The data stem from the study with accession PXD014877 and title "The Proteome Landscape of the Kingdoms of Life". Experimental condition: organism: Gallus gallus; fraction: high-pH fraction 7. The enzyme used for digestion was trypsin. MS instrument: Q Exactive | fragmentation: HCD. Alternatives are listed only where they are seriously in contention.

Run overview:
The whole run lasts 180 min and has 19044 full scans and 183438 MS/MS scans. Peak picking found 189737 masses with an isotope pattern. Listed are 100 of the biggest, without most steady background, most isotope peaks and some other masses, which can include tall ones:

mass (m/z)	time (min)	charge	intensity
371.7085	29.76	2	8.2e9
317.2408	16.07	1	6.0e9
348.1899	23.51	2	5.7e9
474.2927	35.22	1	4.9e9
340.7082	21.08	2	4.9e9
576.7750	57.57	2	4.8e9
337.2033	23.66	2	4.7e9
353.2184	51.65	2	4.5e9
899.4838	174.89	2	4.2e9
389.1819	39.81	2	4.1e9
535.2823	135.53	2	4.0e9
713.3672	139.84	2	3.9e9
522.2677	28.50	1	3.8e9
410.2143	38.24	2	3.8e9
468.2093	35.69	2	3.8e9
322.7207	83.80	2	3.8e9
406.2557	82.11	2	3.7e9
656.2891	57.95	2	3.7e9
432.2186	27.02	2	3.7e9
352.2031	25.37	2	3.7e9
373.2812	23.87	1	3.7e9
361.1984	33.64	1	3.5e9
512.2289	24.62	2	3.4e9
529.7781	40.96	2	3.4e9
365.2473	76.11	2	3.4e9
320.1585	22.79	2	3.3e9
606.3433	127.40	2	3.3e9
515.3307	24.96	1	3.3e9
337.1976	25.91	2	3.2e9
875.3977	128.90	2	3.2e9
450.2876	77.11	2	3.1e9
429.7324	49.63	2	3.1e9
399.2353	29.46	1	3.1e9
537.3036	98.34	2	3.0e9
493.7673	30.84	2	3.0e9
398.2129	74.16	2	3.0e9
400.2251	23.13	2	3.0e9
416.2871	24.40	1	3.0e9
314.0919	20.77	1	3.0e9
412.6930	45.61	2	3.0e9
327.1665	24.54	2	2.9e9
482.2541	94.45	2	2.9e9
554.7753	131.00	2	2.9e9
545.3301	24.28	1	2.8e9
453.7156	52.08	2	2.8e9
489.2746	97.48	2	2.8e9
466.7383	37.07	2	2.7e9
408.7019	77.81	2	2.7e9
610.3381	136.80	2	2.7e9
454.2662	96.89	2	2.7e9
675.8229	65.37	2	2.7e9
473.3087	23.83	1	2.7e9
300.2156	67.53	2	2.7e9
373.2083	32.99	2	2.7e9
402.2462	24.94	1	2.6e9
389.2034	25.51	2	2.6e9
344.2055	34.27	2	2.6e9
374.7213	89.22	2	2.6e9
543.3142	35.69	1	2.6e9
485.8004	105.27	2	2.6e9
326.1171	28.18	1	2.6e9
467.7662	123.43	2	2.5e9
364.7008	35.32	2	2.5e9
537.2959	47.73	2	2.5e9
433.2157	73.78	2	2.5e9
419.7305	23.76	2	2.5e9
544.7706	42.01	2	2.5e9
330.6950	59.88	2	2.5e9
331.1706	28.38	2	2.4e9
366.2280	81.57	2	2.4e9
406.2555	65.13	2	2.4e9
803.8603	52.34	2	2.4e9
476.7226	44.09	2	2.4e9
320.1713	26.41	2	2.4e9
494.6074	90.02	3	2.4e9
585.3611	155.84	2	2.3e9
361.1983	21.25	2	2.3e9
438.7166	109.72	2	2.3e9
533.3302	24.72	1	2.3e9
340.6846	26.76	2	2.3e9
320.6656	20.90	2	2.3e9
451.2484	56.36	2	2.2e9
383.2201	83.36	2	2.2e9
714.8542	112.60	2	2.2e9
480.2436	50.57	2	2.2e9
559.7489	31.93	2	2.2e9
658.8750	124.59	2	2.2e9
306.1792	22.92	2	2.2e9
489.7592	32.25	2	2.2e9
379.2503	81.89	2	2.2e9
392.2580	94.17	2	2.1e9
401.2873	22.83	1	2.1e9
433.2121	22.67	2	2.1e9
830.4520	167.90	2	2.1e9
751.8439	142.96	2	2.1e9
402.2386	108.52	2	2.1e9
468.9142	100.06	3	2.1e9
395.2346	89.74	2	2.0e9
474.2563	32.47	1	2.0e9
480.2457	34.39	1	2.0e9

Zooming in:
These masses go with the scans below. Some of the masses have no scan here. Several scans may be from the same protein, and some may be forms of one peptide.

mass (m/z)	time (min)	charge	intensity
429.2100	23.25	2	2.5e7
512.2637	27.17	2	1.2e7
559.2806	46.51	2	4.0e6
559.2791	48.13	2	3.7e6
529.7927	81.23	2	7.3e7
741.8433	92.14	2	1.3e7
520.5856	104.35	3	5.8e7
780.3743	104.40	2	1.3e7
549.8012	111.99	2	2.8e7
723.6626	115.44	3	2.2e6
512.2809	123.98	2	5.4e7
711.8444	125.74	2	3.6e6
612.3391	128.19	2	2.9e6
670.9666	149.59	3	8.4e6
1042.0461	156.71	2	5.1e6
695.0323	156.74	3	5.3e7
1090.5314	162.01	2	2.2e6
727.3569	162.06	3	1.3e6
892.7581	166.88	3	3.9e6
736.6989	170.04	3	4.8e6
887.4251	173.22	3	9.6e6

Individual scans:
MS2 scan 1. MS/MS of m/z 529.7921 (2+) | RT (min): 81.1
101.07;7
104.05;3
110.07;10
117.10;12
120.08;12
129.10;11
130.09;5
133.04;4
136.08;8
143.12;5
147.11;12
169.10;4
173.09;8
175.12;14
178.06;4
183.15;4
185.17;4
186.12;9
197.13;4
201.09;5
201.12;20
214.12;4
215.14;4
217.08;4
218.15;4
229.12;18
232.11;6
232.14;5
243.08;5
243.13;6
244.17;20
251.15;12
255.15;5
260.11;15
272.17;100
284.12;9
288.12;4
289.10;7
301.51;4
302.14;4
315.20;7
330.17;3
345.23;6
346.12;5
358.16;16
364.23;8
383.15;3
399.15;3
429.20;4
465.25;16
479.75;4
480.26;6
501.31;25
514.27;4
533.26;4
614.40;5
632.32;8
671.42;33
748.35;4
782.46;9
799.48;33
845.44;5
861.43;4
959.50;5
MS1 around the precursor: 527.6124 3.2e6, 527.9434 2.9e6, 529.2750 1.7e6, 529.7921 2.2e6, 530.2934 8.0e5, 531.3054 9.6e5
Peptide call: VC[+57.0215]QGIGVLGR
Match probability: 99%
Could also be: none in contention
Fragment matches:
* 101.07 = imm(Q)
* 133.04 = imm(C(cam))
* 175.12 = y1
* 232.11 = a2
* 232.14 = y2
* 260.11 = b2
* 345.23 = y3
* 346.12 = internal C[+57.0215]QG
* 480.26 = y9 2+
* 501.31 = y5
* 614.40 = y6
* 671.42 = y7
* 782.46 = y8-NH3
* 799.48 = y8
* 959.50 = y9

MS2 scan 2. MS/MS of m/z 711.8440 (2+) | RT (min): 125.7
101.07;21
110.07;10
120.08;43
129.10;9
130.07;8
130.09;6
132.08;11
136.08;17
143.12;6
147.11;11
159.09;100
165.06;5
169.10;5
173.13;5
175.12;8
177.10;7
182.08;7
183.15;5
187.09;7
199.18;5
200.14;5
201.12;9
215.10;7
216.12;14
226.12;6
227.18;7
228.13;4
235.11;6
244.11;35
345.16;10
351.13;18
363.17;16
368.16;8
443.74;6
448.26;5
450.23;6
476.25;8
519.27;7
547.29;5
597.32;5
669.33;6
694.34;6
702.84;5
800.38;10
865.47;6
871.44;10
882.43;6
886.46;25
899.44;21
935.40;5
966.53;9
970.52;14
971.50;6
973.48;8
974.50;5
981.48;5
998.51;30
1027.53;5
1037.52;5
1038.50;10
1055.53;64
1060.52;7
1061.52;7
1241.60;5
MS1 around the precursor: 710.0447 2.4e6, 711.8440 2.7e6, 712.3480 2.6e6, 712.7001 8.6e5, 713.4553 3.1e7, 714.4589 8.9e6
Peptide call: QTGRPEMVVGWY
Match probability: 99%
Could also be: none in contention
Fragment matches:
* 101.07 = a1
* 136.08 = imm(Y)
* 159.09 = imm(W)
* 182.08 = y1
* 216.12 = internal GW-CO
* 244.11 = internal GW
* 368.16 = y2
* 450.23 = b8 2+
* 519.27 = b10-H2O 2+
* 669.33 = b6
* 702.84 = parent-H2O 2+
* 800.38 = b7
* 871.44 = a8
* 882.43 = b8-NH3
* 899.44 = b8
* 970.52 = a9
* 981.48 = b9-NH3
* 998.51 = b9
* 1037.52 = b10-H2O
* 1038.50 = b10-NH3
* 1055.53 = b10
* 1241.60 = b11

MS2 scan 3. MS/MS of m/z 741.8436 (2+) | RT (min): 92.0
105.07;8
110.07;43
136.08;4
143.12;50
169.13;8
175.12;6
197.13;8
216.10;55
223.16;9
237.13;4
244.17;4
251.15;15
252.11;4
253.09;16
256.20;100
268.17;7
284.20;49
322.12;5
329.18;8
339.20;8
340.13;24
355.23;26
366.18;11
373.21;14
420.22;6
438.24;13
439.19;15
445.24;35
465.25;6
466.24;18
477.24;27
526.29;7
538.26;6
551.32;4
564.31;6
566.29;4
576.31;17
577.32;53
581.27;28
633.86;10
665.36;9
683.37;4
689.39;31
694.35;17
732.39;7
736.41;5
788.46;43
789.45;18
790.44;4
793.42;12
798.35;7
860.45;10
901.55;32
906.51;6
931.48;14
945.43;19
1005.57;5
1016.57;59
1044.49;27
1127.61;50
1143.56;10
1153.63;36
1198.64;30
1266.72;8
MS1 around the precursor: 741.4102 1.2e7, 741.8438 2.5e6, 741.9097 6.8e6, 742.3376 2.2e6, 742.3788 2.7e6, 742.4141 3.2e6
Peptide call: SDHVVFSC[+57.0215]FAGTR
Match probability: 90%
Could also be: none in contention
Fragment matches:
* 110.07 = imm(H)
* 175.12 = y1
* 322.12 = b3-H2O
* 340.13 = b3
* 439.19 = b4
* 538.26 = b5
* 798.35 = y7
* 945.43 = y8
* 1044.49 = y9
* 1143.56 = y10

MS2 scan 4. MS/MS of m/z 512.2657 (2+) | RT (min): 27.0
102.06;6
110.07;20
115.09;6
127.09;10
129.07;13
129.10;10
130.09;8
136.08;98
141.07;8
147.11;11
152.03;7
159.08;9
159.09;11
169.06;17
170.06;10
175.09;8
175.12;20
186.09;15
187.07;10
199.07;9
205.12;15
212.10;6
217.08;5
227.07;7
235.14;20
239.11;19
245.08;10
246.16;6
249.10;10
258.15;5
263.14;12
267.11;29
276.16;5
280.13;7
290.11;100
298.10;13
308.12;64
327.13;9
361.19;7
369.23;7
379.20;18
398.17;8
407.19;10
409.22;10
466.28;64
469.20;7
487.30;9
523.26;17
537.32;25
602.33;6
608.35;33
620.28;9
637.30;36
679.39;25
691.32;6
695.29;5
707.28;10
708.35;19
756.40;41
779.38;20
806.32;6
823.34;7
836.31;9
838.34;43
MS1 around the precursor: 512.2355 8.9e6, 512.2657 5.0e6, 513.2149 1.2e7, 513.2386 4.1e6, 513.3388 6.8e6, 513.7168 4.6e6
Peptide call: ADGTAAAPPPR
Match probability: 99%
Could also be: none in contention
Fragment matches:
* 159.08 = a2
* 169.06 = b2-H2O
* 175.12 = y1
* 187.07 = b2
* 327.13 = b4-H2O
* 369.23 = y3
* 398.17 = b5-H2O
* 466.28 = y4
* 469.20 = b6-H2O
* 537.32 = y5
* 608.35 = y6
* 679.39 = y7
Another precursor seems to contribute: EDAANNYAR (2+, m/z 512.23): b2 245.08, y2 246.16, y3 409.22, y4 523.26, y5 637.30, y6 708.35, y7 779.38

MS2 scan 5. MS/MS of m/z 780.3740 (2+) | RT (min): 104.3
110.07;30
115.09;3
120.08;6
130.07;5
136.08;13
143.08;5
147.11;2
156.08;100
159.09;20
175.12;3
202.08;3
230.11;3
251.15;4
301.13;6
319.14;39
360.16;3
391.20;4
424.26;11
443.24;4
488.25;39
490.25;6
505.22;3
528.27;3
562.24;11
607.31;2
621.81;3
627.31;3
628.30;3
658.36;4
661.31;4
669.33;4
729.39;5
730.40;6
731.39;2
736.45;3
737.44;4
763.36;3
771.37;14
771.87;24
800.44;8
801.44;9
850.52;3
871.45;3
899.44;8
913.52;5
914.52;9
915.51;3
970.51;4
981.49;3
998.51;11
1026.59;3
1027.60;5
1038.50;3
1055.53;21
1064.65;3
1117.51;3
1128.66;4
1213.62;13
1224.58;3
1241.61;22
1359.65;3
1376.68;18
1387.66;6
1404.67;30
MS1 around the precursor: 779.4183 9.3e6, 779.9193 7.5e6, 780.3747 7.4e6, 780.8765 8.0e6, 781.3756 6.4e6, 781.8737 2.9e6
Against scan 2, this peptide measures about 137.06 Da heavier. The peaks in common include scan 2's b6, b8, b9, b10 and b11. Shifted by that mass: scan 2's y1 to 319.14 (y2 here), y2 to 505.22 (y3 here).
Peptide call: QTGRPEMVVGWYH
Match probability: 99%
Could also be: none in contention
Fragment matches:
* 110.07 = imm(H)
* 136.08 = imm(Y)
* 156.08 = y1
* 159.09 = imm(W)
* 230.11 = b2
* 301.13 = y2-H2O
* 319.14 = y2
* 360.16 = internal EMV
* 443.24 = b4
* 505.22 = y3
* 528.27 = b10 2+
* 562.24 = y4
* 628.30 = y10-H2O 2+
* 661.31 = y5
* 669.33 = b6
* 771.37 = parent-H2O 2+
* 771.87 = parent-NH3 2+
* 871.45 = a8
* 899.44 = b8
* 970.51 = a9
* 981.49 = b9-NH3
* 998.51 = b9
* 1038.50 = b10-NH3
* 1055.53 = b10
* 1117.51 = y9
* 1213.62 = a11
* 1224.58 = b11-NH3
* 1241.61 = b11
* 1376.68 = a12
* 1404.67 = b12

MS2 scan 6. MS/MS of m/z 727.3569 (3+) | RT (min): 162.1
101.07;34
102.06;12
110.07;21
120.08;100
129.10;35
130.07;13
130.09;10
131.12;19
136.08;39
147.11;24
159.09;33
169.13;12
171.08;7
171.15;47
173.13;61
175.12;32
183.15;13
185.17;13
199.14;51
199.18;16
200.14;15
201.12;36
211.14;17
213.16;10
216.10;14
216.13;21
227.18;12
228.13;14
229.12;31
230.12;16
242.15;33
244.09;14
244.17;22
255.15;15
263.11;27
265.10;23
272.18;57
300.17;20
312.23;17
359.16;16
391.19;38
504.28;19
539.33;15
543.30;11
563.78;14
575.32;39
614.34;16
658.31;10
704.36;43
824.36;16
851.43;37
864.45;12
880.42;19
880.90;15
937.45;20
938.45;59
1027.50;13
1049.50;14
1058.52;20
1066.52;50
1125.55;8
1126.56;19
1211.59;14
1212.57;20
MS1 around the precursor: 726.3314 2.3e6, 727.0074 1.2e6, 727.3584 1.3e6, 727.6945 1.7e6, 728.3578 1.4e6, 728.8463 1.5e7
Peptide call: WLSGVDINTQQSFEALSER
Match probability: 99%
Could also be: none in contention
Fragment matches:
* 101.07 = imm(Q)
* 102.06 = imm(E)
* 120.08 = imm(F)
* 159.09 = imm(W)
* 175.12 = y1
* 272.18 = a2
* 300.17 = b2
* 359.16 = internal SGVD
* 391.19 = y3
* 504.28 = y4
* 543.30 = b5
* 575.32 = y5
* 658.31 = b6
* 704.36 = y6
* 851.43 = y7
* 938.45 = y8
* 1049.50 = y9-NH3
* 1066.52 = y9

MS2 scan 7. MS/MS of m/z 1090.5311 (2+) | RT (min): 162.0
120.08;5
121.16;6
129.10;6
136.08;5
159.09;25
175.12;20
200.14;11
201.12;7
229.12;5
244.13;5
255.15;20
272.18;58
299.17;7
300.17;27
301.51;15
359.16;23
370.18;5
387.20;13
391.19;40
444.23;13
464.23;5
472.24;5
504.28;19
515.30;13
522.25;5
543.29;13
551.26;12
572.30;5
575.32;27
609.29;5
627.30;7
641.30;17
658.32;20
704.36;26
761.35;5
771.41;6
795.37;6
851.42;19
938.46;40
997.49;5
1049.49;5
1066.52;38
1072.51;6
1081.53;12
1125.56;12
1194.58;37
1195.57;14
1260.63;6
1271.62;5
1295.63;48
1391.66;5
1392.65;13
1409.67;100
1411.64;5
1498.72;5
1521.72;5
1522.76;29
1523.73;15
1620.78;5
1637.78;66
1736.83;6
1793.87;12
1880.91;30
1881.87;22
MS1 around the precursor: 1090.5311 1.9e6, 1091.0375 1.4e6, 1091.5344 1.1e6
The same neutral mass as scan 6, in a different charge state and at about the same time. The peaks in common include that scan's y1, y3, y4, y5, y6, y7, y8 and y9.
Peptide call: WLSGVDINTQQSFEALSER
Match probability: 99%
Could also be: none in contention
Fragment matches:
* 120.08 = imm(F)
* 159.09 = imm(W)
* 175.12 = y1
* 201.12 = internal LS
* 229.12 = internal DI
* 244.13 = internal SGV
* 272.18 = a2
* 300.17 = b2
* 359.16 = internal SGVD
* 387.20 = b3
* 391.19 = y3
* 444.23 = b4
* 504.28 = y4
* 515.30 = a5
* 543.29 = b5
* 575.32 = y5
* 658.32 = b6
* 704.36 = y6
* 771.41 = b7
* 851.42 = y7
* 938.46 = y8
* 997.49 = y18 2+
* 1049.49 = y9-NH3
* 1066.52 = y9
* 1081.53 = parent-H2O 2+
* 1194.58 = y10
* 1295.63 = y11
* 1391.66 = y12-H2O
* 1392.65 = y12-NH3
* 1409.67 = y12
* 1522.76 = y13
* 1620.78 = y14-NH3
* 1637.78 = y14
* 1736.83 = y15
* 1793.87 = y16
* 1880.91 = y17

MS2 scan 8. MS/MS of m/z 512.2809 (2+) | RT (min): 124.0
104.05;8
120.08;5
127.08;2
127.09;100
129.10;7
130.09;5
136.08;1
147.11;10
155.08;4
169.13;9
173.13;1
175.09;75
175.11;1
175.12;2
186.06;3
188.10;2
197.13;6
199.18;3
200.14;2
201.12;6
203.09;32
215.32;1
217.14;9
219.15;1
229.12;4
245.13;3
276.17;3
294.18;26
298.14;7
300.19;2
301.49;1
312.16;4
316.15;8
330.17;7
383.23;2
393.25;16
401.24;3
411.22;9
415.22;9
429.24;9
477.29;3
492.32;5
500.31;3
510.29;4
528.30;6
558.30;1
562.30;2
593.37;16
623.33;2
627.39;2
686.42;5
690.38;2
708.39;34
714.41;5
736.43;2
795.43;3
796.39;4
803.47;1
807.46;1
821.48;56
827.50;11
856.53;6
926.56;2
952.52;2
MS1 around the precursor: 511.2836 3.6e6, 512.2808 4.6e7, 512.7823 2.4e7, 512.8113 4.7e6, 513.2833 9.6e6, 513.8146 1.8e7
Peptide call: AMLDTVVFK
Match probability: 99%
Could also be: none in contention
Fragment matches:
* 104.05 = imm(M)
* 120.08 = imm(F)
* 129.10 = y1-H2O
* 130.09 = y1-NH3
* 147.11 = y1
* 173.13 = internal TV-CO
* 175.09 = a2
* 201.12 = internal TV
* 203.09 = b2
* 217.14 = internal ML-CO
* 229.12 = internal LD
* 245.13 = internal ML
* 276.17 = y2-H2O
* 294.18 = y2
* 298.14 = internal DTV-H2O
* 300.19 = internal TVV
* 312.16 = internal LDT-H2O
* 316.15 = internal DTV
* 330.17 = internal LDT
* 393.25 = y3
* 415.22 = internal DTVV
* 429.24 = internal LDTV
* 492.32 = y4
* 593.37 = y5
* 690.38 = y6-H2O
* 708.39 = y6
* 803.47 = y7-H2O
* 821.48 = y7
* 952.52 = y8

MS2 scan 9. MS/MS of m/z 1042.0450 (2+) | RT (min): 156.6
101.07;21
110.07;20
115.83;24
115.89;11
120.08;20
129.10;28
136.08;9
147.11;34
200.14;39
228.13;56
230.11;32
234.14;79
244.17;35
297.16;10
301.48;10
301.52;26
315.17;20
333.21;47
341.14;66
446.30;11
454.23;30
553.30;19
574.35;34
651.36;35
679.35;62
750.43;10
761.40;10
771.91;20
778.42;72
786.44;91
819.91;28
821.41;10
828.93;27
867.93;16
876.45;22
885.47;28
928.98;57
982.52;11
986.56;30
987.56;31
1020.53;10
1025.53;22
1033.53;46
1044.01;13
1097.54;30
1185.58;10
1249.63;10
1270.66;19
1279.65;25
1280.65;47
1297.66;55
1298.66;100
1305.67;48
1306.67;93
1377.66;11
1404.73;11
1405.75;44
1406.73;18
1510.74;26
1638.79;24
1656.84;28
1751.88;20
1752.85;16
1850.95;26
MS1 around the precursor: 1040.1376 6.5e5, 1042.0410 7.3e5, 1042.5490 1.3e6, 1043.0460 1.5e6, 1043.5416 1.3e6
Peptide call: NLSLGGHVGFDSLPDQLVSK
Match probability: 99%
Could also be: none in contention
Fragment matches:
* 101.07 = imm(Q)
* 110.07 = imm(H)
* 120.08 = imm(F)
* 129.10 = y1-H2O
* 147.11 = y1
* 200.14 = a2
* 228.13 = b2
* 234.14 = y2
* 297.16 = b3-H2O
* 315.17 = b3
* 333.21 = y3
* 341.14 = internal PDQ
* 446.30 = y4
* 454.23 = internal LPDQ
* 553.30 = internal PDQLV
* 574.35 = y5
* 651.36 = a7
* 679.35 = b7
* 750.43 = a8
* 761.40 = b8-NH3
* 778.42 = b8
* 786.44 = y7
* 819.91 = y16-NH3 2+
* 876.45 = y17-NH3 2+
* 982.52 = b10
* 986.56 = y9
* 987.56 = y9 13C
* 1033.53 = parent-NH3 2+
* 1097.54 = b11
* 1279.65 = b13-H2O
* 1297.66 = b13
* 1305.67 = y12
* 1404.73 = y13

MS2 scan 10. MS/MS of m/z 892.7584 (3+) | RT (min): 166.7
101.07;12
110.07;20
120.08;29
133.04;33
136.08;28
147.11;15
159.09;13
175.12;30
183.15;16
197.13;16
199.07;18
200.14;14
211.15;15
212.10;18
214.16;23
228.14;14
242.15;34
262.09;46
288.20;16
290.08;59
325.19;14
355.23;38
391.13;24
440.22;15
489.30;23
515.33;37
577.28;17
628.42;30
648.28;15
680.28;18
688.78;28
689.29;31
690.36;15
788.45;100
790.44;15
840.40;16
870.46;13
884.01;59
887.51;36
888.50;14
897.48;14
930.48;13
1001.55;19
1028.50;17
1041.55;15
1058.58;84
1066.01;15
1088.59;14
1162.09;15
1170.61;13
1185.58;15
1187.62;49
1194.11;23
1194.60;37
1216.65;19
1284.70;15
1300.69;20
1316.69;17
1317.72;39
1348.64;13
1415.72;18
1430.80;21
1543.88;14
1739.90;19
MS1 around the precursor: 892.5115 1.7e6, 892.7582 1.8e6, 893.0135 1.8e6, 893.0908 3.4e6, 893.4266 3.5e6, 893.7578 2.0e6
Peptide call: C[+57.0215]ETM[+15.9949]VYHPNIDLEGNVC[+57.0215]LNILR
Match probability: 99%
Could also be: none in contention
Fragment matches:
* 110.07 = imm(H)
* 133.04 = a1
* 136.08 = imm(Y)
* 175.12 = y1
* 200.14 = internal NI-CO
* 212.10 = internal PN
* 228.14 = internal NI
* 262.09 = a2
* 288.20 = y2
* 290.08 = b2
* 325.19 = internal PNI
* 391.13 = b3
* 440.22 = internal PNID
* 515.33 = y4
* 628.42 = y5
* 680.28 = b11-NH3 2+
* 688.78 = b11 2+
* 689.29 = b11 2+ 13C
* 788.45 = y6
* 870.46 = y15 2+
* 887.51 = y7
* 930.48 = y16-NH3 2+
* 1001.55 = y8
* 1041.55 = y9-NH3
* 1058.58 = y9
* 1162.09 = y20-CH4SO 2+
* 1170.61 = y10-NH3
* 1185.58 = y20-NH3 2+
* 1187.62 = y10
* 1194.11 = y20 2+
* 1300.69 = y11
* 1415.72 = y12
* 1739.90 = y15

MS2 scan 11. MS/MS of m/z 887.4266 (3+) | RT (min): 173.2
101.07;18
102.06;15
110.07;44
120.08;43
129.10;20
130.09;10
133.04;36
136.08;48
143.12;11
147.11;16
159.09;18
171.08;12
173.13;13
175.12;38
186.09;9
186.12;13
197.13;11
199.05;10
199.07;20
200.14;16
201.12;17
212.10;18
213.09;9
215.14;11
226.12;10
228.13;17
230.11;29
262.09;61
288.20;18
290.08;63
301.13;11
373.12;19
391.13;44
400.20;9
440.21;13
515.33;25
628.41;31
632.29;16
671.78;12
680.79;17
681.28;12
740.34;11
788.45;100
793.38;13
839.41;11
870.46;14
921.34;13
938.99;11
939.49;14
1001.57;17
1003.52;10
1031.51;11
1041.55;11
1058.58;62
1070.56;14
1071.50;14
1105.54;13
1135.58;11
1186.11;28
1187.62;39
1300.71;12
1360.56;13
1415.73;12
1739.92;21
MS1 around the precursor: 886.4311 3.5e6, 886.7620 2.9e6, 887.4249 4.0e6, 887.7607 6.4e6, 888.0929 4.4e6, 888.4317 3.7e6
Compared with scan 10, the neutral mass is about 16.00 Da lighter. The peaks in common include scan 10's y5, y6, y9, y10, y11, y12, y15 and y15 2+. Shifted by that mass, divided by the ion's charge: scan 10's b11 2+ to 680.79, y20 2+ to 1186.11.
Peptide call: C[+57.0215]ETMVYHPNIDLEGNVC[+57.0215]LNILR
Match probability: 99%
Could also be: none in contention
Fragment matches:
* 102.06 = imm(E)
* 110.07 = imm(H)
* 133.04 = a1
* 136.08 = imm(Y)
* 175.12 = y1
* 200.14 = internal NI-CO
* 212.10 = internal PN
* 228.13 = internal NI
* 262.09 = a2
* 288.20 = y2
* 290.08 = b2
* 301.13 = internal YH
* 373.12 = b3-H2O
* 391.13 = b3
* 400.20 = internal VYH
* 440.21 = internal PNID
* 515.33 = y4
* 628.41 = y5
* 671.78 = b11-H2O 2+
* 680.79 = b11 2+
* 788.45 = y6
* 870.46 = y15 2+
* 938.99 = y16 2+
* 939.49 = y16 2+ 13C
* 1041.55 = y9-NH3
* 1058.58 = y9
* 1135.58 = y19 2+
* 1186.11 = y20 2+
* 1187.62 = y10
* 1300.71 = y11
* 1360.56 = b11
* 1415.73 = y12
* 1739.92 = y15

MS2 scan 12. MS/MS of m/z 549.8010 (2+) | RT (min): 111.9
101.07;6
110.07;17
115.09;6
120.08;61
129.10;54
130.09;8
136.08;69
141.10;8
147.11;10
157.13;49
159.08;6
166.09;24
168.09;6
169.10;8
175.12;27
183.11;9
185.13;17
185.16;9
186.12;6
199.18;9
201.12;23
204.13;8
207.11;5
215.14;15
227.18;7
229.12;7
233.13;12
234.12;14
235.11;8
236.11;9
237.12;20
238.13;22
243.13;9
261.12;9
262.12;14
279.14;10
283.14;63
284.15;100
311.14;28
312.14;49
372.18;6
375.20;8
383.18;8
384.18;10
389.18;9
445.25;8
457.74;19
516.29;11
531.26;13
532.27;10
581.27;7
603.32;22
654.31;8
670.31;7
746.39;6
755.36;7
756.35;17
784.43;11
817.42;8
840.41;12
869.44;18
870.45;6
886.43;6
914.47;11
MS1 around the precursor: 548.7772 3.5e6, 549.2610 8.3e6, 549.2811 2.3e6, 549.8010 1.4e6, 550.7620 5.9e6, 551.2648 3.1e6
Peptide call: LAPAQWLDGK
Match probability: 80%
Could also be: none in contention
Fragment matches:
* 101.07 = imm(Q)
* 129.10 = y1-H2O
* 130.09 = y1-NH3
* 147.11 = y1
* 157.13 = a2
* 185.13 = b2
* 186.12 = y2-H2O
* 204.13 = y2
* 457.74 = y8 2+
* 746.39 = y6
* 817.42 = y7
* 914.47 = y8

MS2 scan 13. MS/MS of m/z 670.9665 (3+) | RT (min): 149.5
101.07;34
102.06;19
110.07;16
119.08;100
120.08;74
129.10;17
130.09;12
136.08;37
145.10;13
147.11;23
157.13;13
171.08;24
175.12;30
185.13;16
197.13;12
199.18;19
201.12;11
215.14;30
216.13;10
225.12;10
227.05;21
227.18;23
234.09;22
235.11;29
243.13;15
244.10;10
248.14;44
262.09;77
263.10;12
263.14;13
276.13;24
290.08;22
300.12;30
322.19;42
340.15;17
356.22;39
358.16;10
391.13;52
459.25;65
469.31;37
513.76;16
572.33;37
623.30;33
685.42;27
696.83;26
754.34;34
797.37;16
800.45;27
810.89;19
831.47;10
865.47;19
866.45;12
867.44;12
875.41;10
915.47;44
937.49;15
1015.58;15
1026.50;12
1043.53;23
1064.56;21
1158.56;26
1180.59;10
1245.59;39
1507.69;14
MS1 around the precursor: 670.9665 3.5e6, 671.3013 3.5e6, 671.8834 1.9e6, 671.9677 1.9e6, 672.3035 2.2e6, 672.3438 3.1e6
Peptide call: TC[+57.0215]EIDFSDQDDLLHFR
Match probability: 99%
Could also be: none in contention
Fragment matches:
* 101.07 = imm(Q)
* 102.06 = imm(E)
* 110.07 = imm(H)
* 120.08 = imm(F)
* 175.12 = y1
* 199.18 = internal LL-CO
* 215.14 = internal EI-CO
* 225.12 = internal EI-H2O
* 227.18 = internal LL
* 234.09 = a2
* 235.11 = internal FS
* 243.13 = internal EI
* 262.09 = b2
* 263.10 = internal DF
* 290.08 = internal C[+57.0215]E
* 322.19 = y2
* 340.15 = internal EID-H2O
* 358.16 = internal EID
* 391.13 = b3
* 459.25 = y3
* 513.76 = y8-NH3 2+
* 572.33 = y4
* 623.30 = y10 2+
* 685.42 = y5
* 696.83 = y11 2+
* 754.34 = y12 2+
* 800.45 = y6
* 810.89 = y13 2+
* 875.41 = y14 2+
* 915.47 = y7
* 1026.50 = y8-NH3
* 1043.53 = y8
* 1158.56 = y9
* 1245.59 = y10
* 1507.69 = y12

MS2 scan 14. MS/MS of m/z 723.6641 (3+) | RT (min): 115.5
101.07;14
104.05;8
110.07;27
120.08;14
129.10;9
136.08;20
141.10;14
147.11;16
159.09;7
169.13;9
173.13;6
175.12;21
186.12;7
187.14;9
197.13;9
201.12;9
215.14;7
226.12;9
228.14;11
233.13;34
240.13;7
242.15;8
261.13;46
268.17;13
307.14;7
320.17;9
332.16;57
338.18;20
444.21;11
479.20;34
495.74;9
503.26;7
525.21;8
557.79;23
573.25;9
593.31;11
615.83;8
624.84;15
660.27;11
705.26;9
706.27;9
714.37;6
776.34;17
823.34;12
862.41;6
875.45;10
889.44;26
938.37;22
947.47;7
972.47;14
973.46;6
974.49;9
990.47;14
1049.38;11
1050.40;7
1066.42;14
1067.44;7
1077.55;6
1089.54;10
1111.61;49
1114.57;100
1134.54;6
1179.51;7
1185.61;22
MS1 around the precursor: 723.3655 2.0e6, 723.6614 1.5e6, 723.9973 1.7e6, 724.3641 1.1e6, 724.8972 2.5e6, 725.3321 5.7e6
Peptide call: K[+57.0215]SWMEGLTLQDYSEHC[+57.0215]K
Match probability: 75%
Could also be: [+57.0215]-KSWMEGLTLQDYSEHC[+57.0215]K 10%
Same sequence; the site is what is uncertain.
Fragment matches (first sequence):
* 101.07 = imm(Q)
* 104.05 = imm(M)
* 110.07 = imm(H)
* 129.10 = y1-H2O
* 136.08 = imm(Y)
* 147.11 = y1
* 159.09 = imm(W)
* 307.14 = y2
* 444.21 = y3
* 495.74 = b8 2+
* 525.21 = y8-NH3 2+
* 573.25 = y4
* 660.27 = y5
* 776.34 = b6
* 823.34 = y6
* 938.37 = y7
* 972.47 = b8-H2O
* 973.46 = b8-NH3
* 990.47 = b8
* 1066.42 = y8
* 1179.51 = y9

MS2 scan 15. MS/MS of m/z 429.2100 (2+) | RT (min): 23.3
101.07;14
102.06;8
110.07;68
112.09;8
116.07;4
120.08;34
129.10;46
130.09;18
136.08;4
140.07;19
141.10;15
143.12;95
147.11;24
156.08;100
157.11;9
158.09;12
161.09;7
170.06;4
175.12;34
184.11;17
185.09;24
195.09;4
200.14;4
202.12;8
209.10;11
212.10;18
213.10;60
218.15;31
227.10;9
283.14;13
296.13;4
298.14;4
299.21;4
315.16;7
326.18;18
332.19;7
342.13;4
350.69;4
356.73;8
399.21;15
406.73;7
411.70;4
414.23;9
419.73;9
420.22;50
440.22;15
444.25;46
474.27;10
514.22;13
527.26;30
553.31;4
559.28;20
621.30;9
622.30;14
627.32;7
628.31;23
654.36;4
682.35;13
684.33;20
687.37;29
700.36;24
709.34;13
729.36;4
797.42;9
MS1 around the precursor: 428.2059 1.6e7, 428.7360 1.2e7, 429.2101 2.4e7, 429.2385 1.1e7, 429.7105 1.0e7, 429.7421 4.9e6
Peptide call: QTTSNLGH
Match probability: 99%
Could also be: none in contention
Fragment matches:
* 101.07 = a1
* 110.07 = imm(H)
* 156.08 = y1
* 195.09 = y2-H2O
* 202.12 = a2
* 212.10 = b2-H2O
* 213.10 = y2
* 315.16 = internal SNL
* 326.18 = y3
* 440.22 = y4
* 514.22 = b5-H2O
* 527.26 = y5
* 627.32 = b6-H2O
* 628.31 = y6
* 684.33 = b7-H2O
* 729.36 = y7

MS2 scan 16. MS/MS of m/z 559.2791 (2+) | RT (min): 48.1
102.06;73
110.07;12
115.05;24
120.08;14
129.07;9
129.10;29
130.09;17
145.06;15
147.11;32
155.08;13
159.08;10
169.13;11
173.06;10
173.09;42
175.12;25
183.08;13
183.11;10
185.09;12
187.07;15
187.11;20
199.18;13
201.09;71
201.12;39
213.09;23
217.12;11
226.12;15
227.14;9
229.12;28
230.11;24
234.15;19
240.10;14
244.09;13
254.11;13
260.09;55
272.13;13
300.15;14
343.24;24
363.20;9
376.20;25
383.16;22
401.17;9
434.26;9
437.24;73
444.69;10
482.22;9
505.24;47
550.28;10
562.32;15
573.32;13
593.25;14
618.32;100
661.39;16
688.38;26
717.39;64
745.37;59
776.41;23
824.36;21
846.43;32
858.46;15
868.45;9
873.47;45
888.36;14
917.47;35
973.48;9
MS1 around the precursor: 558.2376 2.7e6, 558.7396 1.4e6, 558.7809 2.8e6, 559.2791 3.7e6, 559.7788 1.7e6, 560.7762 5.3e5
Peptide call: EAAEVLQ[+0.9840]SNR
Match probability: 95%
Could also be: none in contention
Fragment matches:
* 102.06 = a1
* 173.09 = a2
* 175.12 = y1
* 183.08 = b2-H2O
* 201.09 = b2
* 254.11 = b3-H2O
* 272.13 = b3
* 300.15 = internal AEV
* 376.20 = y3
* 383.16 = b4-H2O
* 401.17 = b4
* 482.22 = b5-H2O
* 505.24 = y4
* 618.32 = y5
* 717.39 = y6
* 846.43 = y7
* 917.47 = y8

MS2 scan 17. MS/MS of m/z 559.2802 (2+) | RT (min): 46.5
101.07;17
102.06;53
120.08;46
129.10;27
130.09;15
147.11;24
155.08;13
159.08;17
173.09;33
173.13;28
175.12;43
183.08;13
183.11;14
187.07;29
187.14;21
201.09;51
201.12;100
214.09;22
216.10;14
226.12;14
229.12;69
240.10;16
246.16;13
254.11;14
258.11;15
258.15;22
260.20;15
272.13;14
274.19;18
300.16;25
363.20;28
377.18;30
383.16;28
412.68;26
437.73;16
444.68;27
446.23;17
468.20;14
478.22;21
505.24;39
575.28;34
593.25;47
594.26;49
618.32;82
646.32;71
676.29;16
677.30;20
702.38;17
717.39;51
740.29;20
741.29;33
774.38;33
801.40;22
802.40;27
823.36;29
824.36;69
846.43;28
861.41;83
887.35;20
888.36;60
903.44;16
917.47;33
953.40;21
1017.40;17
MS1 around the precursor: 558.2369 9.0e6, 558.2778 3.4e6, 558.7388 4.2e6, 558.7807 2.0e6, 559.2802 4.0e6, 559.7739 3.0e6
The same precursor as scan 16, but 2 min earlier. A modification may sit on another residue here, which would move the fragments between the two sites. Shared peaks include scan 16's b2, b3, y1, y4, y5, y6, y7 and y8.
Peptide call: EAAEVLQSN[+0.9840]R
Match probability: 95%
Could also be: none in contention
Fragment matches:
* 101.07 = imm(Q)
* 102.06 = a1
* 173.09 = a2
* 175.12 = y1
* 183.08 = b2-H2O
* 201.09 = b2
* 254.11 = b3-H2O
* 272.13 = b3
* 300.16 = internal AEV
* 377.18 = y3
* 383.16 = b4-H2O
* 505.24 = y4
* 618.32 = y5
* 717.39 = y6
* 846.43 = y7
* 917.47 = y8

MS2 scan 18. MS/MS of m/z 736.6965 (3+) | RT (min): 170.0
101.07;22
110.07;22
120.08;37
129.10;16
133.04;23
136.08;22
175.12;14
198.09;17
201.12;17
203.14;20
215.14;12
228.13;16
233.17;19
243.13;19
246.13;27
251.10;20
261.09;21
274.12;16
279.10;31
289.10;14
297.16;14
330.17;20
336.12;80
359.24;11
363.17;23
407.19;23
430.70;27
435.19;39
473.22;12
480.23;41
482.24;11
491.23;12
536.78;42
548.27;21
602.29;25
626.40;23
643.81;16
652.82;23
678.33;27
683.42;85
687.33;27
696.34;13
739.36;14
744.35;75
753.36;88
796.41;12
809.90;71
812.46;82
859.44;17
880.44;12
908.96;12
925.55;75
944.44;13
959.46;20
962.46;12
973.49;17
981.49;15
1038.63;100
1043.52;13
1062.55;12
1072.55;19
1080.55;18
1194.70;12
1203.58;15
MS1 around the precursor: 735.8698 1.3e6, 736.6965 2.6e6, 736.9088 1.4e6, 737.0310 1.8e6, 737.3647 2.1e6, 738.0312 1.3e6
Peptide call: HLEEHVDVLMTSNIVQC[+57.0215]LA
Match probability: 99%
Could also be: none in contention
Fragment matches:
* 101.07 = imm(Q)
* 110.07 = imm(H)
* 133.04 = imm(C(cam))
* 203.14 = y2
* 363.17 = y3
* 430.70 = b7 2+
* 473.22 = y4-H2O
* 480.23 = b8 2+
* 491.23 = y4
* 536.78 = b9 2+
* 602.29 = b10 2+
* 643.81 = b11-H2O 2+
* 652.82 = b11 2+
* 687.33 = b12-H2O 2+
* 696.34 = b12 2+
* 744.35 = b13-H2O 2+
* 753.36 = b13 2+
* 809.90 = b14 2+
* 859.44 = b15 2+
* 959.46 = b8
* 1072.55 = b9
* 1203.58 = b10

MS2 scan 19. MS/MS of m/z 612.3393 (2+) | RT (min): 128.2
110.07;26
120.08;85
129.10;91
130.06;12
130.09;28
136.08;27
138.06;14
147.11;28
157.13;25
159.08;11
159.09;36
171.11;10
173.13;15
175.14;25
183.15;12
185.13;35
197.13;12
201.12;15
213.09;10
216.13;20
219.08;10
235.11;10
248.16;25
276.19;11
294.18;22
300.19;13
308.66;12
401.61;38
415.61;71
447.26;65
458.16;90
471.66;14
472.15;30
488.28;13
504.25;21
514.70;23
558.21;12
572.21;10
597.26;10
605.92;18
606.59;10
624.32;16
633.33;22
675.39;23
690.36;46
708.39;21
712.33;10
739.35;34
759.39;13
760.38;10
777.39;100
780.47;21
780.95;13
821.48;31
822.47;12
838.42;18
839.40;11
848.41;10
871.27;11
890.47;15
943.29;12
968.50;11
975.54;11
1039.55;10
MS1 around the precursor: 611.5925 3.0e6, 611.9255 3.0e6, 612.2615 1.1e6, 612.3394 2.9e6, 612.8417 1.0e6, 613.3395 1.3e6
Against scan 8, this peptide measures about 200.12 Da heavier. Recurring here: that scan's y1, y2, y6 and y7.
Peptide call: LAAM[+15.9949]LDTVVFK
Match probability: 90%
Could also be: none in contention
Fragment matches:
* 120.08 = imm(F)
* 129.10 = y1-H2O
* 130.09 = y1-NH3
* 147.11 = y1
* 157.13 = a2
* 185.13 = b2
* 294.18 = y2
* 708.39 = y6
* 821.48 = y7
* 968.50 = y8
* 1039.55 = y9

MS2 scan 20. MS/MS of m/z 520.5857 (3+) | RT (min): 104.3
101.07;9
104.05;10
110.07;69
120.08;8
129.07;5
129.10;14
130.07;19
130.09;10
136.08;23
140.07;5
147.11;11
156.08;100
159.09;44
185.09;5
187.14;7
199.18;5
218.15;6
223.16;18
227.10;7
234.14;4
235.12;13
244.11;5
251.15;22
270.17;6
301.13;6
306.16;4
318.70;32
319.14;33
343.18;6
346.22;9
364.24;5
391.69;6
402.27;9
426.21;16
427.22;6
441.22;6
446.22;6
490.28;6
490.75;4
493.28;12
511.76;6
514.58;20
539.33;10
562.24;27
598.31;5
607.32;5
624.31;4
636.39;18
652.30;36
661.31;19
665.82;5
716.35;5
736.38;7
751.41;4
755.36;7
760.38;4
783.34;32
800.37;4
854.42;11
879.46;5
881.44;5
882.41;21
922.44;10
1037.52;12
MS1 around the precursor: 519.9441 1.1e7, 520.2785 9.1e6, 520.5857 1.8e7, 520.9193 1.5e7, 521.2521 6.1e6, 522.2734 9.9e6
Same neutral mass as scan 5, at another charge and at about the same time. The peaks in common include scan 5's y1, y2, y4 and y5.
Peptide call: QTGRPEMVVGWYH
Match probability: 99%
Could also be: none in contention
Fragment matches:
* 101.07 = a1
* 104.05 = imm(M)
* 110.07 = imm(H)
* 136.08 = imm(Y)
* 156.08 = y1
* 159.09 = imm(W)
* 227.10 = internal PE
* 244.11 = internal GW
* 301.13 = y2-H2O
* 319.14 = y2
* 343.18 = internal VGW
* 391.69 = b7-H2O 2+
* 426.21 = b4-NH3
* 441.22 = b8-H2O 2+
* 490.75 = b9-H2O 2+
* 514.58 = parent-H2O 3+
* 562.24 = y4
* 652.30 = b6-NH3
* 661.31 = y5
* 665.82 = y11 2+
* 716.35 = y12 2+
* 760.38 = y6
* 783.34 = b7-NH3
* 800.37 = b7
* 881.44 = b8-H2O
* 882.41 = b8-NH3
* 1037.52 = b10-H2O

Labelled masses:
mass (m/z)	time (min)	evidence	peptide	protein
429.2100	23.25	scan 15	QTTSNLGH	PSMD14 (or a close relative)
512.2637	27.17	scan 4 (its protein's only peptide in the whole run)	ADGTAAAPPPR	HUWE1 (rests on one peptide)
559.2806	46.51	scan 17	EAAEVLQSN[+0.9840]R	UBE2M
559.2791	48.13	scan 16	EAAEVLQ[+0.9840]SNR	UBE2M
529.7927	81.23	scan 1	VC[+57.0215]QGIGVLGR	PPIL1
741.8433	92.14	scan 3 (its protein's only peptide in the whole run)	SDHVVFSC[+57.0215]FAGTR	Rhodanese domain-containing protein (A0A8V0XLX3) (rests on one peptide)
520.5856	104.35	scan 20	QTGRPEMVVGWYH	PSMD14 (or a close relative)
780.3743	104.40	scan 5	QTGRPEMVVGWYH	PSMD14 (or a close relative)
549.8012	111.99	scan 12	LAPAQWLDGK (uncertain)	PPIL1, if the peptide is right
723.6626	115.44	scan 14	K[+57.0215]SWMEGLTLQDYSEHC[+57.0215]K (site uncertain)	PSMD14
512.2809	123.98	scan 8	AMLDTVVFK	PSMD14
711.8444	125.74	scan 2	QTGRPEMVVGWY	PSMD14 (or a close relative)
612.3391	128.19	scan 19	LAAM[+15.9949]LDTVVFK	PSMD14
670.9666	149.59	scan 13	TC[+57.0215]EIDFSDQDDLLHFR	UBE2M
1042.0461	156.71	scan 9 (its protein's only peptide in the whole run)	NLSLGGHVGFDSLPDQLVSK	sept8a (rests on one peptide)
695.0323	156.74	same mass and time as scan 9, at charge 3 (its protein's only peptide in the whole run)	NLSLGGHVGFDSLPDQLVSK	sept8a (rests on one peptide)
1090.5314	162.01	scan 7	WLSGVDINTQQSFEALSER	PSMD14 (or a close relative)
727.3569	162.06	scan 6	WLSGVDINTQQSFEALSER	PSMD14 (or a close relative)
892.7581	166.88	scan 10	C[+57.0215]ETM[+15.9949]VYHPNIDLEGNVC[+57.0215]LNILR	UBE2M
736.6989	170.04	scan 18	HLEEHVDVLMTSNIVQC[+57.0215]LA	PSMD14
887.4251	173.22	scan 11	C[+57.0215]ETMVYHPNIDLEGNVC[+57.0215]LNILR	UBE2M

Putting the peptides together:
- Scans 2, 5, 6, 7, 8, 14, 15, 18, 19 and 20: 8 peptides of 26S proteasome non-ATPase regulatory subunit 14 (PSMD14, O00487, Homo sapiens). These scans cover residues 101-113, 121-139, 176-183, 223-239 and 283-310 of its 310 residues. 4 of the peptides could also come from a close relative.
- Scans 10, 11, 13, 16 and 17: 3 peptides of Ubiquitin conjugating enzyme E2 M (UBE2M, A0A8V0XGX9). These scans cover residues 46-61, 191-212 and 275-284 of its 310 residues.